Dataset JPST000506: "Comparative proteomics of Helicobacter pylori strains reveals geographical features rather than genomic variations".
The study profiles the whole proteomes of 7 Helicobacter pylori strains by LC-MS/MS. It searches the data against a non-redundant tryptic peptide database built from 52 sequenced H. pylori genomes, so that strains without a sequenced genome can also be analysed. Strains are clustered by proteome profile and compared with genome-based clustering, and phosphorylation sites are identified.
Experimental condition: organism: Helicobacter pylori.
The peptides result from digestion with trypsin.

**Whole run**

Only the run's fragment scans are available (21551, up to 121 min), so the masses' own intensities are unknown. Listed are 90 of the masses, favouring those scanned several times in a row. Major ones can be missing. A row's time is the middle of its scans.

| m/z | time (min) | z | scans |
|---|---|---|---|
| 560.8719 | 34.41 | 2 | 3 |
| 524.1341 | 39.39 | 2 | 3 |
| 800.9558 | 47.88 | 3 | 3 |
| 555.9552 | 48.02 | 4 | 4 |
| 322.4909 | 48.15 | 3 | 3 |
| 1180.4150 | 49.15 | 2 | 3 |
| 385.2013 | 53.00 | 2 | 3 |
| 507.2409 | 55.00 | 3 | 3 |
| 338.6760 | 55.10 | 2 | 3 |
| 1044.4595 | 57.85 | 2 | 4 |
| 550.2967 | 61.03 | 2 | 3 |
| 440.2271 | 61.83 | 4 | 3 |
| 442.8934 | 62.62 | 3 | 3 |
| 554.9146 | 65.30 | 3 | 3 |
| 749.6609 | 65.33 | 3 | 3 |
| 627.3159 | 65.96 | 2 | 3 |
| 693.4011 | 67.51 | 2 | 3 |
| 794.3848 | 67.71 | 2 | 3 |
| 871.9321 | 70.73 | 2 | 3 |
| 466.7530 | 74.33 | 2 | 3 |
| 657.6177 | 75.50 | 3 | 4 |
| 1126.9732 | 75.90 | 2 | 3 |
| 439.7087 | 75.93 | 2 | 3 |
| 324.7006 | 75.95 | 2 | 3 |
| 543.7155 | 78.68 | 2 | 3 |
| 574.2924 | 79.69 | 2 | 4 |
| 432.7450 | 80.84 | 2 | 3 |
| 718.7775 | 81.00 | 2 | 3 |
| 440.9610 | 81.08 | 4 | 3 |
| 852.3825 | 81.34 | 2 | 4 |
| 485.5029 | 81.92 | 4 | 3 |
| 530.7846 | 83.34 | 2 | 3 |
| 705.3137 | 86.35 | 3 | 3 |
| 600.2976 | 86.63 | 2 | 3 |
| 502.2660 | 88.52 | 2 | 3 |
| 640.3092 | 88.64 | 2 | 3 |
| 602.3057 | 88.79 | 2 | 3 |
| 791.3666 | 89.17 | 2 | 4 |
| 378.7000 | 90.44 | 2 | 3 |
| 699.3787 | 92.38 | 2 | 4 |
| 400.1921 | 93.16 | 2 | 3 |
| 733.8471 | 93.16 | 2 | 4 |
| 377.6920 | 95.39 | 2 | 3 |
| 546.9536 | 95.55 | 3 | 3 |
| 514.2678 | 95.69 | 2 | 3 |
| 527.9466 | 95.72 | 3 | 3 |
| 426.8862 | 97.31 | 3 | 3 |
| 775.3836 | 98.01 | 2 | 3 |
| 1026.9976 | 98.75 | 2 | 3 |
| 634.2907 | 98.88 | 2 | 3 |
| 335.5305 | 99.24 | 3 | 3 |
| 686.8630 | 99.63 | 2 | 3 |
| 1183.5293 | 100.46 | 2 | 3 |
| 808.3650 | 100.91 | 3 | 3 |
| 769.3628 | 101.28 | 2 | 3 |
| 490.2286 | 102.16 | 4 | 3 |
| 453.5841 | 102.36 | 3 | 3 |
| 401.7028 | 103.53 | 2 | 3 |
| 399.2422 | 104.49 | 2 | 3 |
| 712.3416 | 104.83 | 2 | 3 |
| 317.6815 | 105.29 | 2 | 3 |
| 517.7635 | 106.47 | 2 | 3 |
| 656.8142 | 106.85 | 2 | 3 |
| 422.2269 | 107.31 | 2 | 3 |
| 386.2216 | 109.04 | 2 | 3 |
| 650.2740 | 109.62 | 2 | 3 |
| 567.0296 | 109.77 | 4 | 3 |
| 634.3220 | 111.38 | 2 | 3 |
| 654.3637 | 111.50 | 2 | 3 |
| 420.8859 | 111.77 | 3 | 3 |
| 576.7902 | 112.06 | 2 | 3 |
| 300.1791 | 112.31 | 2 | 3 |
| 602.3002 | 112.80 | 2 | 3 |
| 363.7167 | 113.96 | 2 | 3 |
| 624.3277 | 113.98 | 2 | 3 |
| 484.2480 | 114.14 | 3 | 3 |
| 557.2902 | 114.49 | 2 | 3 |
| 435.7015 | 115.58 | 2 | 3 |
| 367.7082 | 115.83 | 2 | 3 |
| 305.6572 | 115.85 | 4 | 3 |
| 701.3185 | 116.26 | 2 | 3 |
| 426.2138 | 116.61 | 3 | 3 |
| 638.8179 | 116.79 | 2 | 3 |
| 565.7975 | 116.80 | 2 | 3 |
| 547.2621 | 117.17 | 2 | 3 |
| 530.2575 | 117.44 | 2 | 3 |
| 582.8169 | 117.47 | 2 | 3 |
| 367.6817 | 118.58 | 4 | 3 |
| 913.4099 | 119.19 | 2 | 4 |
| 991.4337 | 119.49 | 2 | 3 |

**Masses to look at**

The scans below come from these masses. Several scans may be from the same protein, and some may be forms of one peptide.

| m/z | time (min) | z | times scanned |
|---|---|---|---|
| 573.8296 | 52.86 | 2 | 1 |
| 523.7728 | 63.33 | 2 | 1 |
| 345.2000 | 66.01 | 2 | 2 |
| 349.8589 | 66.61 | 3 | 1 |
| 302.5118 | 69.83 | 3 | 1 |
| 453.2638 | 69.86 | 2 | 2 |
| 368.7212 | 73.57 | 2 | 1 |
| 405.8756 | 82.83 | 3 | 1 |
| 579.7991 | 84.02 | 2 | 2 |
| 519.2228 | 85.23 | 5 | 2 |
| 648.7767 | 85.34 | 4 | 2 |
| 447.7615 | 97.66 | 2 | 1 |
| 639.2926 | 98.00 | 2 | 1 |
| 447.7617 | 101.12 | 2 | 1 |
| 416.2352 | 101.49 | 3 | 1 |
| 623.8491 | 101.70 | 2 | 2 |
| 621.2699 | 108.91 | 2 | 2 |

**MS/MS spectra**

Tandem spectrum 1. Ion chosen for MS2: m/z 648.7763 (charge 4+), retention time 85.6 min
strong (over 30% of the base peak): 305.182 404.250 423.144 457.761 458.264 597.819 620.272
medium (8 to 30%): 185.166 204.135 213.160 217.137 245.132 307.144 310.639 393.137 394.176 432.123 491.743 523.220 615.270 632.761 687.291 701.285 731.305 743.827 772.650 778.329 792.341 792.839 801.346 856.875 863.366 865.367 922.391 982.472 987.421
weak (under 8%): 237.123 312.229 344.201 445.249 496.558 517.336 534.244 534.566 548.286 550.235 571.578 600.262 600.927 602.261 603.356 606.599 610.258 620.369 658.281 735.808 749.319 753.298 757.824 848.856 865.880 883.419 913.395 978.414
Sequences that fit:
1. MKDEHNQEHDHLSQNEPESC(+57.02)K, favoured
Explained peaks:
307.144  y_2
310.639  y_5++
394.176  y_3
523.220  y_4
534.566  b_13+++
602.261  y_5-H2O
615.270  b_15+++
620.272  y_5
632.761  b_10++
658.281  b_16+++
701.285  b_11++
731.305  y_6-H2O
749.319  y_6
757.824  b_12++
778.329  y_19+++
792.341  b_13-H2O++
792.839  b_13-NH3++
801.346  b_13++
863.366  y_7
865.367  b_14++
913.395  b_15-H2O++
922.391  b_15++
978.414  b_16-NH3++

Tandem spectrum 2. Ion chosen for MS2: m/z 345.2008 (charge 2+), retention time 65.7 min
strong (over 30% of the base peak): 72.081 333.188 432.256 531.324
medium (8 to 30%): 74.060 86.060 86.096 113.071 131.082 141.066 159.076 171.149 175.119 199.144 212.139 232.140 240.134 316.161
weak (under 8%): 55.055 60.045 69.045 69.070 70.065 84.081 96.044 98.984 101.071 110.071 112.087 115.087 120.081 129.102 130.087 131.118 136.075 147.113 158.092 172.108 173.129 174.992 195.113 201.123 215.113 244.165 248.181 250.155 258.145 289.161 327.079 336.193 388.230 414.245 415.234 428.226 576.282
Sequences that fit:
1. GTVVTGR, secure
Protein: Elongation factor Tu (tuf, P56003)
Explained peaks:
72.081  Imm-V
74.060  Imm-T
112.087  Imm-R-NH3
131.082  a_2
141.066  b_2-H2O
158.092  y_1-NH3
159.076  b_2
171.149  int(VV-CO)
173.129  int(TV-CO)
175.119  y_1
199.144  int(VV)
201.123  int(TV)
215.113  y_2-NH3
232.140  y_2
240.134  b_3-H2O
258.145  b_3
316.161  y_3-NH3
333.188  y_3
336.193  prec-H2O++
414.245  y_4-H2O
415.234  y_4-NH3
432.256  y_4
531.324  y_5

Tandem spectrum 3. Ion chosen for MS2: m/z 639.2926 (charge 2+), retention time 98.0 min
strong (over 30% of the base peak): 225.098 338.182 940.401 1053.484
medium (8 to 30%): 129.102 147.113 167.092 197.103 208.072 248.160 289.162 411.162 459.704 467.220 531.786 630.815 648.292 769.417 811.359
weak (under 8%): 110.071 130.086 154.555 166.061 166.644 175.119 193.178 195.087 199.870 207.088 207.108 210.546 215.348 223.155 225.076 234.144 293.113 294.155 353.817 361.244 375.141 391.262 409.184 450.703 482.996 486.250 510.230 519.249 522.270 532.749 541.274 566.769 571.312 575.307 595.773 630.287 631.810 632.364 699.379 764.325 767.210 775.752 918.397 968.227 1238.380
Sequences that fit:
1. SHIEYETENR, secure
Protein: Elongation factor Tu (tuf, P56003)
Explained peaks:
110.071  Imm-H
175.119  y_1
197.103  a_2
207.088  b_2-H2O
225.098  b_2
289.162  y_2
293.113  int(EY)
338.182  b_3
467.220  b_4
519.249  y_4
595.773  y_9++
630.287  b_5
648.292  y_5
811.359  y_6
940.401  y_7
1053.484  y_8

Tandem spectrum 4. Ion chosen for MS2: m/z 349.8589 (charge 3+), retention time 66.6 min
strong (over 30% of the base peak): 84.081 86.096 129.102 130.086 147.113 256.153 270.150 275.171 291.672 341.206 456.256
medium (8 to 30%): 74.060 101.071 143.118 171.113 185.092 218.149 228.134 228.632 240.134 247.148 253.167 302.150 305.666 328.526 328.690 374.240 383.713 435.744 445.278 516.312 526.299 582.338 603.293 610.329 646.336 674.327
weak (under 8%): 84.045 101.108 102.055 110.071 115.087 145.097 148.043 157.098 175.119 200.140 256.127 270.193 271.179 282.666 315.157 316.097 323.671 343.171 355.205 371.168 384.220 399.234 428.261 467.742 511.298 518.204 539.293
Sequences that fit:
1. IREGM(+15.99)AVGAK, secure
Protein: Large ribosomal subunit protein uL5 (rplE, P56033)
Explained peaks:
74.060  y_1++
84.045  Imm-E-H2O
84.081  Imm-K-NH3
86.096  Imm-L/I
101.108  Imm-K
102.055  Imm-E
129.102  y_1-H2O
130.086  y_1-NH3
143.118  int(AV-CO)
147.113  y_1
157.098  int(VG)
171.113  int(AV)
200.140  y_2-H2O
218.149  y_2
228.134  int(AVG)
228.632  b_4++
253.167  b_2-NH3
270.193  b_2
275.171  y_3
302.150  b_5++
328.526  prec-CH4SO+++
343.171  int(REG)
374.240  y_4
399.234  b_3
428.261  a_4
435.744  y_9-CH4SO++
445.278  y_5
456.256  b_4
467.742  y_9++
539.293  b_5-CH4SO
603.293  b_5
610.329  b_6-CH4SO
646.336  a_6
674.327  b_6

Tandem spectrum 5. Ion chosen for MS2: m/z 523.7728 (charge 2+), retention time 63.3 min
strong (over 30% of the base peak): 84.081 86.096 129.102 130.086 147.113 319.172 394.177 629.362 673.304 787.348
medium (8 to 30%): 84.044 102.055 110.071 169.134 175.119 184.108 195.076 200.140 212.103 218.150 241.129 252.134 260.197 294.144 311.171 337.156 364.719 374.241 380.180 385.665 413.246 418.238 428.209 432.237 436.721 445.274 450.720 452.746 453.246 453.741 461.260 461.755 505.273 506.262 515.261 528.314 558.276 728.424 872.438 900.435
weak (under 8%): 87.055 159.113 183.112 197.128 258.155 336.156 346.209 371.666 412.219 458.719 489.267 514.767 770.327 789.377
Sequences that fit:
1. TRYHDNLK, secure
Protein: Uncharacterized protein (DD751_05510, A0A496H341)
Explained peaks:
84.081  Imm-K-NH3
86.096  Imm-L/I
87.055  Imm-N
110.071  Imm-H
129.102  y_1-H2O
130.086  y_1-NH3
147.113  y_1
241.129  b_2-NH3
258.155  b_2
260.197  y_2
337.156  b_5++
374.241  y_3
385.665  b_6-NH3++
394.177  b_6++
450.720  b_7++
489.267  y_4
514.767  prec-H2O++
515.261  prec-NH3++
558.276  b_4
673.304  b_5
770.327  b_6-NH3
787.348  b_6
872.438  a_7
900.435  b_7

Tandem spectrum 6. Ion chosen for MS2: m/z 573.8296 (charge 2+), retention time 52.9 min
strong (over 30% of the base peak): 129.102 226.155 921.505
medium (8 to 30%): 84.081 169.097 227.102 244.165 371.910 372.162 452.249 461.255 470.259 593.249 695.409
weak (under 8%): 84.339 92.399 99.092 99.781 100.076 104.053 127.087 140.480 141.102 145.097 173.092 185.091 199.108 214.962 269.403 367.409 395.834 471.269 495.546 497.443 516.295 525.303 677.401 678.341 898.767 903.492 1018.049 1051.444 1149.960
Sequences that fit:
1. PKPEPKPEPK, secure
Protein: Energy transducer TonB (HGK51_06410, A0ABD7CEI9)
Explained peaks:
84.081  Imm-K-NH3
129.102  y_1-H2O
199.108  int(PE-CO)
226.155  b_2
227.102  int(PE)
244.165  y_2
452.249  b_4
461.255  y_8++
470.259  y_4
516.295  y_9-H2O++
525.303  y_9++
677.401  b_6
678.341  int(PEPKPE)
695.409  y_6
903.492  b_8
921.505  y_8

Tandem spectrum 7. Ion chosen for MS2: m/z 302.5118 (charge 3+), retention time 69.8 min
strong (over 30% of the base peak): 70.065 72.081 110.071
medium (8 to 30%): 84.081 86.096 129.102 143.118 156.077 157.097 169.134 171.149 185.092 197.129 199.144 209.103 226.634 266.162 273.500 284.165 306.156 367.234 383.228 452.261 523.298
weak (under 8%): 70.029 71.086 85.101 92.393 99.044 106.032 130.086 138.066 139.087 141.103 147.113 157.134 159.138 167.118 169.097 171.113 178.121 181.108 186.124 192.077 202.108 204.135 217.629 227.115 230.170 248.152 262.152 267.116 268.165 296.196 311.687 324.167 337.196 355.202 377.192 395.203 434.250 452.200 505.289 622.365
Sequences that fit:
1. SPVVAPAHK, secure
Protein: Cytochrome bc complex cytochrome b subunit (RGC53_03880, A0AAW8XF19)
Explained peaks:
70.065  Imm-P
72.081  Imm-V
84.081  Imm-K-NH3
110.071  Imm-H
129.102  y_1-H2O
130.086  y_1-NH3
141.103  int(AP-CO)
143.118  int(VA-CO)
147.113  y_1
157.097  a_2
169.097  int(AP)
169.134  int(PV-CO)
171.113  int(VA)
171.149  int(VV-CO)
181.108  int(AH-CO)
185.092  b_2
197.129  int(PV)
199.144  int(VV)
209.103  int(AH)
226.634  y_4++
262.152  y_5++
266.162  y_2-H2O
268.165  int(VAP)
273.500  y_8+++
296.196  int(PVV)
306.156  int(PAH)
311.687  y_6++
337.196  y_3-H2O
367.234  int(PVVA)
377.192  int(APAH)
383.228  b_4
434.250  y_4-H2O
452.261  y_4
523.298  y_5

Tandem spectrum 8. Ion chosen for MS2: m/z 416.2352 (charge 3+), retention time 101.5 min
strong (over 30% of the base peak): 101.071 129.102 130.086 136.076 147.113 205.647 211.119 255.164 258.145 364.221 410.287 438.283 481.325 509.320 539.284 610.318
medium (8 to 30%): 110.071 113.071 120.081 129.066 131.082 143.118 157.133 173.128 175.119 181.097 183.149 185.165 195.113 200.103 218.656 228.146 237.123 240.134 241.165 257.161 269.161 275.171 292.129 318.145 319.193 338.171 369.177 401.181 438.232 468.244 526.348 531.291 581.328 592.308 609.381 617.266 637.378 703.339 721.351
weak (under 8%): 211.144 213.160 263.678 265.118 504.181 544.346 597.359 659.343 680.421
Sequences that fit:
1. ARPLAQATYQK, secure
Protein: a variant or close relative of Tryptophan--tRNA ligase (trpS, A0AAE7P6T2)
Explained peaks:
101.071  Imm-Q
129.102  y_1-H2O
130.086  y_1-NH3
136.076  Imm-Y
147.113  y_1
183.149  int(PL-CO)
200.103  int(AQ)
211.119  b_2-NH3
211.144  int(PL)
228.146  b_2
237.123  int(TY-CO)
255.164  b_5++
257.161  y_2-H2O
258.145  y_2-NH3
265.118  int(TY)
275.171  y_2
292.129  int(YQ)
319.193  b_6++
410.287  a_4
438.232  y_3
438.283  b_4
481.325  a_5
509.320  b_5
539.284  y_4
592.308  y_5-H2O
609.381  a_6
610.318  y_5
637.378  b_6
721.351  y_6-NH3

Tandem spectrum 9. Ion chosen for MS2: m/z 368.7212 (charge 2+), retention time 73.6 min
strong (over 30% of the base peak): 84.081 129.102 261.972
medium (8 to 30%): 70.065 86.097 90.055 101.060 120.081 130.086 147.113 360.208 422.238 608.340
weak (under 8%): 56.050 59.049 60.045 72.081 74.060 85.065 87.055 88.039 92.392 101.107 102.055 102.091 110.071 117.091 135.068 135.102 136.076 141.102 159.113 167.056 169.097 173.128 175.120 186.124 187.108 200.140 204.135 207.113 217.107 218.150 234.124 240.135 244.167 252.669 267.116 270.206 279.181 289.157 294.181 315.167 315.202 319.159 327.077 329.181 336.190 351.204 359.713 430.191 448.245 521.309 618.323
Sequences that fit:
1. KSVAGFK, secure
Protein: Large ribosomal subunit protein uL5 (rplE, P56033)
Explained peaks:
60.045  Imm-S
72.081  Imm-V
84.081  Imm-K-NH3
101.107  a_1
120.081  Imm-F
129.102  y_1-H2O
130.086  y_1-NH3
147.113  y_1
294.181  y_2
315.167  int(SVAG)
315.202  b_3
351.204  y_3
359.713  prec-H2O++
360.208  prec-NH3++
422.238  y_4
521.309  y_5
608.340  y_6

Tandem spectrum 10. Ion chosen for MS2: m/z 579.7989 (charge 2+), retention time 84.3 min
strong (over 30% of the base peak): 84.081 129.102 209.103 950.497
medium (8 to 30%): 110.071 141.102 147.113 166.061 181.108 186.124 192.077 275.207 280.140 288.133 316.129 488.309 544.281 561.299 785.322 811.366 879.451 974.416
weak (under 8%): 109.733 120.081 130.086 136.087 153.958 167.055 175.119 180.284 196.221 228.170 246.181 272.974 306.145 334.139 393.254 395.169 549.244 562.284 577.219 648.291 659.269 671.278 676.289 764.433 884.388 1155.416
Sequences that fit:
1. AHADFENVKK, secure
Protein: a variant or close relative of Protein GrpE (grpE, A0AAE7DTC8)
Explained peaks:
84.081  Imm-K-NH3
110.071  Imm-H
120.081  Imm-F
129.102  y_1-H2O
130.086  y_1-NH3
147.113  y_1
181.108  a_2
209.103  b_2
228.170  int(VK)
275.207  y_2
280.140  b_3
334.139  int(ADF)
395.169  b_4
544.281  y_9++
671.278  b_6
764.433  y_6
785.322  b_7
879.451  y_7
884.388  b_8
950.497  y_8

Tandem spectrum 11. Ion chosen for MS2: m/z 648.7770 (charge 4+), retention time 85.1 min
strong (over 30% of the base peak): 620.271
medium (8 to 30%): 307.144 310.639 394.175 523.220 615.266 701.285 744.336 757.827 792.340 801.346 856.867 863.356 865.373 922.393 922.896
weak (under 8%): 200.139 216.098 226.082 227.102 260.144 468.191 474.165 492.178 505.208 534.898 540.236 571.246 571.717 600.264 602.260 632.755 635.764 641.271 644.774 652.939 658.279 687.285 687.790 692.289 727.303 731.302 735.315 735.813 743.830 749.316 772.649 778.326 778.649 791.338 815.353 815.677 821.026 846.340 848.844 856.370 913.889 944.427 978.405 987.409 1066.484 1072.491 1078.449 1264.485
Sequences that fit:
1. MKDEHNQEHDHLSQNEPESC(+57.02)K, favoured
Explained peaks:
216.098  int(SQ)
227.102  int(EP)
260.144  b_2
307.144  y_2
310.639  y_5++
394.175  y_3
474.165  int(PESC(+57.02))
505.208  y_4-H2O
523.220  y_4
602.260  y_5-H2O
615.266  b_15+++
620.271  y_5
632.755  b_10++
641.271  b_5
658.279  b_16+++
701.285  b_11++
731.302  y_6-H2O
749.316  y_6
757.827  b_12++
778.326  y_19+++
792.340  b_13-H2O++
801.346  b_13++
821.026  y_20+++
846.340  y_7-NH3
856.370  b_14-H2O++
856.867  b_14-NH3++
863.356  y_7
865.373  b_14++
913.889  b_15-NH3++
922.393  b_15++
922.896  b_15++ M+1
978.405  b_16-NH3++
1078.449  y_9

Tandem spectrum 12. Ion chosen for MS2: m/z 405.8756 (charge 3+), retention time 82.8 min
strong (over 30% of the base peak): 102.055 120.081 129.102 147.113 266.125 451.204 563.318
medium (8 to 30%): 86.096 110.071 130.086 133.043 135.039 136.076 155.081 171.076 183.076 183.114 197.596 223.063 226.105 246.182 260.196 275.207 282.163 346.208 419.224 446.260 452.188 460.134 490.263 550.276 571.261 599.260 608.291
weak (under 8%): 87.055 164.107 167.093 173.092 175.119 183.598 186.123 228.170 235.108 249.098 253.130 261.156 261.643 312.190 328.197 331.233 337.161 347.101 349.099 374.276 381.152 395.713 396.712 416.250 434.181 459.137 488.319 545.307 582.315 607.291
Sequences that fit:
1. AH(+57.02)ADFENVKK, uncertain
2. (+57.02)-AHADFENVKK, outside chance
Localization is not certain.
Protein: a variant or close relative of Protein GrpE (grpE, A0AAE7DTC8), if the peptide is right
Explained peaks under the best match:
87.055  Imm-N
102.055  Imm-E
110.071  Imm-H
120.081  Imm-F
129.102  y_1-H2O
130.086  y_1-NH3
147.113  y_1
266.125  b_2
275.207  y_2
337.161  b_3
374.276  y_3
381.152  int(H(+57.02)AD)
434.181  b_4-H2O
452.188  b_4
488.319  y_4
571.261  a_5
599.260  b_5

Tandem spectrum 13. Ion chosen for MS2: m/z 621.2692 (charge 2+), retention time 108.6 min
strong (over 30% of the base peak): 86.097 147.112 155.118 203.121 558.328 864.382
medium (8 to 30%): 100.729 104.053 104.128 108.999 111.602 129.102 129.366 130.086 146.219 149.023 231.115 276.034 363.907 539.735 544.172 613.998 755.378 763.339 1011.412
Sequences that fit:
1. VMM(+15.99)TNC(+57.02)DNLK, uncertain
2. VMM(+15.99)TNC(+57.02)DNIK, uncertain
The sequence fits with Ile and with Leu.
Protein: Uncharacterized protein (DD751_05510, A0A496H341)
Explained peaks under the best match:
86.097  Imm-L/I
104.053  Imm-M
129.102  y_1-H2O
130.086  y_1-NH3
147.112  y_1
203.121  a_2
231.115  b_2
763.339  y_6
864.382  y_7
1011.412  y_8

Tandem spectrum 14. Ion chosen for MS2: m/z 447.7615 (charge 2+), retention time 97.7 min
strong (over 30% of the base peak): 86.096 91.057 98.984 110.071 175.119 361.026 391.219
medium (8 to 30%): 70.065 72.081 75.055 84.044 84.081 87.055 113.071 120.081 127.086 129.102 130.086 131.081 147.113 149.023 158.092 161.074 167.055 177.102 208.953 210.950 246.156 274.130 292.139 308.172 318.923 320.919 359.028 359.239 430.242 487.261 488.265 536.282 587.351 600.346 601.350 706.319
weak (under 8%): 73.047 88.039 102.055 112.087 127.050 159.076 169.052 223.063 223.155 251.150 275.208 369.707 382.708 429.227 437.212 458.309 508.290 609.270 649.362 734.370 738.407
Sequences that fit:
1. LH(+57.02)EVLAR, uncertain
Protein: Protein GrpE (grpE, A0AAE7DTC8), if the peptide is right
Explained peaks:
72.081  Imm-V
84.044  Imm-E-H2O
86.096  Imm-L/I
102.055  Imm-E
110.071  Imm-H
112.087  Imm-R-NH3
158.092  y_1-NH3
175.119  y_1
246.156  y_2
308.172  b_2
359.239  y_3
382.708  y_6-NH3++
391.219  y_6++
437.212  b_3
458.309  y_4
508.290  a_4
536.282  b_4
587.351  y_5
649.362  b_5

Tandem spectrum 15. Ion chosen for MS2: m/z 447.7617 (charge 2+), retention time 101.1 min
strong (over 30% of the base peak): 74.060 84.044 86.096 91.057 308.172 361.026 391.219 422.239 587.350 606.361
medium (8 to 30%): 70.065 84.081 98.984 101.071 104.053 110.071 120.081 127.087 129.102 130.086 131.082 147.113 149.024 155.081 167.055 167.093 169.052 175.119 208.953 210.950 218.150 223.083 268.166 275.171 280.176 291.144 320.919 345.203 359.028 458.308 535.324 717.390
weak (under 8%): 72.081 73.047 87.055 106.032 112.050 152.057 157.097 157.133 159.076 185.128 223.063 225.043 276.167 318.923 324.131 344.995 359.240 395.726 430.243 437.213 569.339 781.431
Sequences that fit:
1. LH(+57.02)EVLAR, probable
Protein: Protein GrpE (grpE, A0AAE7DTC8)
Explained peaks:
72.081  Imm-V
84.044  Imm-E-H2O
86.096  Imm-L/I
110.071  Imm-H
175.119  y_1
280.176  a_2
308.172  b_2
359.240  y_3
391.219  y_6++
437.213  b_3
458.308  y_4
569.339  y_5-H2O
587.350  y_5
781.431  y_6

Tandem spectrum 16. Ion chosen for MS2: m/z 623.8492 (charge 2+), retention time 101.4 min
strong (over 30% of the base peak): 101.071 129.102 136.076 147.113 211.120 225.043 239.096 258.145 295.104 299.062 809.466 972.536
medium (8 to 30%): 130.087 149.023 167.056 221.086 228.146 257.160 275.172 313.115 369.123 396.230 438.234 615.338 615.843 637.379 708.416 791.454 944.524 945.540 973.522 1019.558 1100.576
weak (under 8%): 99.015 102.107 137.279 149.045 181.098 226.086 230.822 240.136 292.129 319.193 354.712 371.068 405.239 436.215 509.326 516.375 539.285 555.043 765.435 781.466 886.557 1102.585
The same neutral mass as scan 8, in a different charge state and at about the same time. Shared peaks include scan 8's b_2, b_5, b_6, b_6++, y_1, y_2, y_3 and y_4.
Sequences that fit:
1. ARPLAQATYQK, secure
Protein: a variant or close relative of Tryptophan--tRNA ligase (trpS, A0AAE7P6T2)
Explained peaks:
101.071  Imm-Q
129.102  y_1-H2O
130.087  y_1-NH3
136.076  Imm-Y
147.113  y_1
211.120  b_2-NH3
228.146  b_2
257.160  y_2-H2O
258.145  y_2-NH3
275.172  y_2
292.129  int(YQ)
319.193  b_6++
354.712  b_7++
396.230  b_8-H2O++
405.239  b_8++
438.234  y_3
509.326  b_5
539.285  y_4
615.338  prec-NH3++
615.843  prec-NH3++ M+1
637.379  b_6
708.416  b_7
781.466  a_8
791.454  b_8-H2O
809.466  b_8
972.536  b_9
1019.558  y_9
1100.576  b_10

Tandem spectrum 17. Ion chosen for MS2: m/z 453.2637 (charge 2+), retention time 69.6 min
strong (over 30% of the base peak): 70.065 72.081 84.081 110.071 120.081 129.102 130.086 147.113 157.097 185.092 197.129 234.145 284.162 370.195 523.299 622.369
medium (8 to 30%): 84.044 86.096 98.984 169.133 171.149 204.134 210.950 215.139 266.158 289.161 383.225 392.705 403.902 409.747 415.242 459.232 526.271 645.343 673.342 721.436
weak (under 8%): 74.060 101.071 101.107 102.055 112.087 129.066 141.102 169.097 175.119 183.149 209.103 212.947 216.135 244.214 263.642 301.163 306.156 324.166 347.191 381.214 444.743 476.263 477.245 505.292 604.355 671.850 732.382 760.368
The same neutral mass as scan 7, in a different charge state and at about the same time. Recurring here: that scan's b_2, b_4, y_1 and y_5.
Sequences that fit:
1. SPVVAPAHK, secure
Protein: Cytochrome bc complex cytochrome b subunit (RGC53_03880, A0AAW8XF19)
Explained peaks:
70.065  Imm-P
72.081  Imm-V
84.081  Imm-K-NH3
101.107  Imm-K
110.071  Imm-H
129.102  y_1-H2O
130.086  y_1-NH3
141.102  int(AP-CO)
147.113  y_1
157.097  a_2
169.097  int(AP)
169.133  int(PV-CO)
185.092  b_2
197.129  int(PV)
209.103  int(AH)
284.162  b_3
306.156  int(PAH)
383.225  b_4
409.747  y_8++
523.299  y_5
622.369  y_6
721.436  y_7

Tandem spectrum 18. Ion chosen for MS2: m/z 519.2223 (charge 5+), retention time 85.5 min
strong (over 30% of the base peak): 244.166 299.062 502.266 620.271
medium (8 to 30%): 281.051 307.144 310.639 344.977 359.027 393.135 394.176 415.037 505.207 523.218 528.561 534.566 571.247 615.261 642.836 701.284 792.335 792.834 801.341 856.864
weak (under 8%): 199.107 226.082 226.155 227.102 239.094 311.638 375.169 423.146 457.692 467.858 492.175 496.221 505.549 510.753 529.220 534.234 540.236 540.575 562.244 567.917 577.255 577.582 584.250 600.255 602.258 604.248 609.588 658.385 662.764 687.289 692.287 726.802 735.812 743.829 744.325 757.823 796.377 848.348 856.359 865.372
Sequences that fit:
1. MKDEHNQEHDHLSQNEPESC(+57.02)K, favoured
Explained peaks:
199.107  int(EP-CO)
227.102  int(EP)
307.144  y_2
310.639  y_5++
375.169  b_3
394.176  y_3
467.858  b_11+++
505.207  y_4-H2O
505.549  b_12+++
523.218  y_4
534.566  b_13+++
577.255  b_14+++
602.258  y_5-H2O
615.261  b_15+++
620.271  y_5
692.287  b_11-H2O++
701.284  b_11++
757.823  b_12++
792.335  b_13-H2O++
792.834  b_13-NH3++
801.341  b_13++
856.359  b_14-H2O++
856.864  b_14-NH3++
865.372  b_14++

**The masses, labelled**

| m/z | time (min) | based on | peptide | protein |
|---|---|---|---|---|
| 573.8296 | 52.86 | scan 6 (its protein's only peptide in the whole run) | PKPEPKPEPK | Energy transducer TonB (A0ABD7CEI9) (rests on one peptide) |
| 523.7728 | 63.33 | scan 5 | TRYHDNLK | Uncharacterized protein (A0A496H341) |
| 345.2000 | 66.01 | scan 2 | GTVVTGR | tuf |
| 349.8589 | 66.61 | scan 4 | IREGM(+15.99)AVGAK | rplE |
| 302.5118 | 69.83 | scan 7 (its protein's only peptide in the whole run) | SPVVAPAHK | Cytochrome bc complex cytochrome b subunit (A0AAW8XF19) (rests on one peptide) |
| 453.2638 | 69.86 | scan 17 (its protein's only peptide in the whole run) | SPVVAPAHK | Cytochrome bc complex cytochrome b subunit (A0AAW8XF19) (rests on one peptide) |
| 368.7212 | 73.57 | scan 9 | KSVAGFK | rplE |
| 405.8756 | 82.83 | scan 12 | AH(+57.02)ADFENVKK (only a guess) | a variant or close relative of grpE, if the peptide is right |
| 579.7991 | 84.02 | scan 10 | AHADFENVKK | a variant or close relative of grpE |
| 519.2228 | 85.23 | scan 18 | MKDEHNQEHDHLSQNEPESC(+57.02)K (uncertain) | - |
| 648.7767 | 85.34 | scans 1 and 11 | MKDEHNQEHDHLSQNEPESC(+57.02)K (uncertain) | - |
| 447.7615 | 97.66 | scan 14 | LH(+57.02)EVLAR (uncertain) | grpE, if the peptide is right |
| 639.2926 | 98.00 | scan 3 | SHIEYETENR | tuf |
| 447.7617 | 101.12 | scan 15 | LH(+57.02)EVLAR | grpE |
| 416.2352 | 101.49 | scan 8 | ARPLAQATYQK | a variant or close relative of trpS |
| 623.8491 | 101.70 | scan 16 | ARPLAQATYQK | a variant or close relative of trpS |
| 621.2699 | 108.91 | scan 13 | VMM(+15.99)TNC(+57.02)DNLK (I or L uncertain) | Uncharacterized protein (A0A496H341) |

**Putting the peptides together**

- Scans 2 and 3: 2 peptides of Elongation factor Tu (tuf, P56003). These scans cover residues 66-75 and 230-236 of its 399 residues.
- Scans 4 and 9: 2 peptides of Large ribosomal subunit protein uL5 (rplE, P56033). These scans cover residues 72-88 of its 181 residues.
- Scans 5 and 13: 2 peptides of Uncharacterized protein (DD751_05510, A0A496H341). These scans cover residues 55-64 and 162-169 of its 362 residues.
- Scans 10 and 15: 2 peptides of Protein GrpE (grpE, A0AAE7DTC8) or of its close relatives. Scans 12 and 14 may belong here too.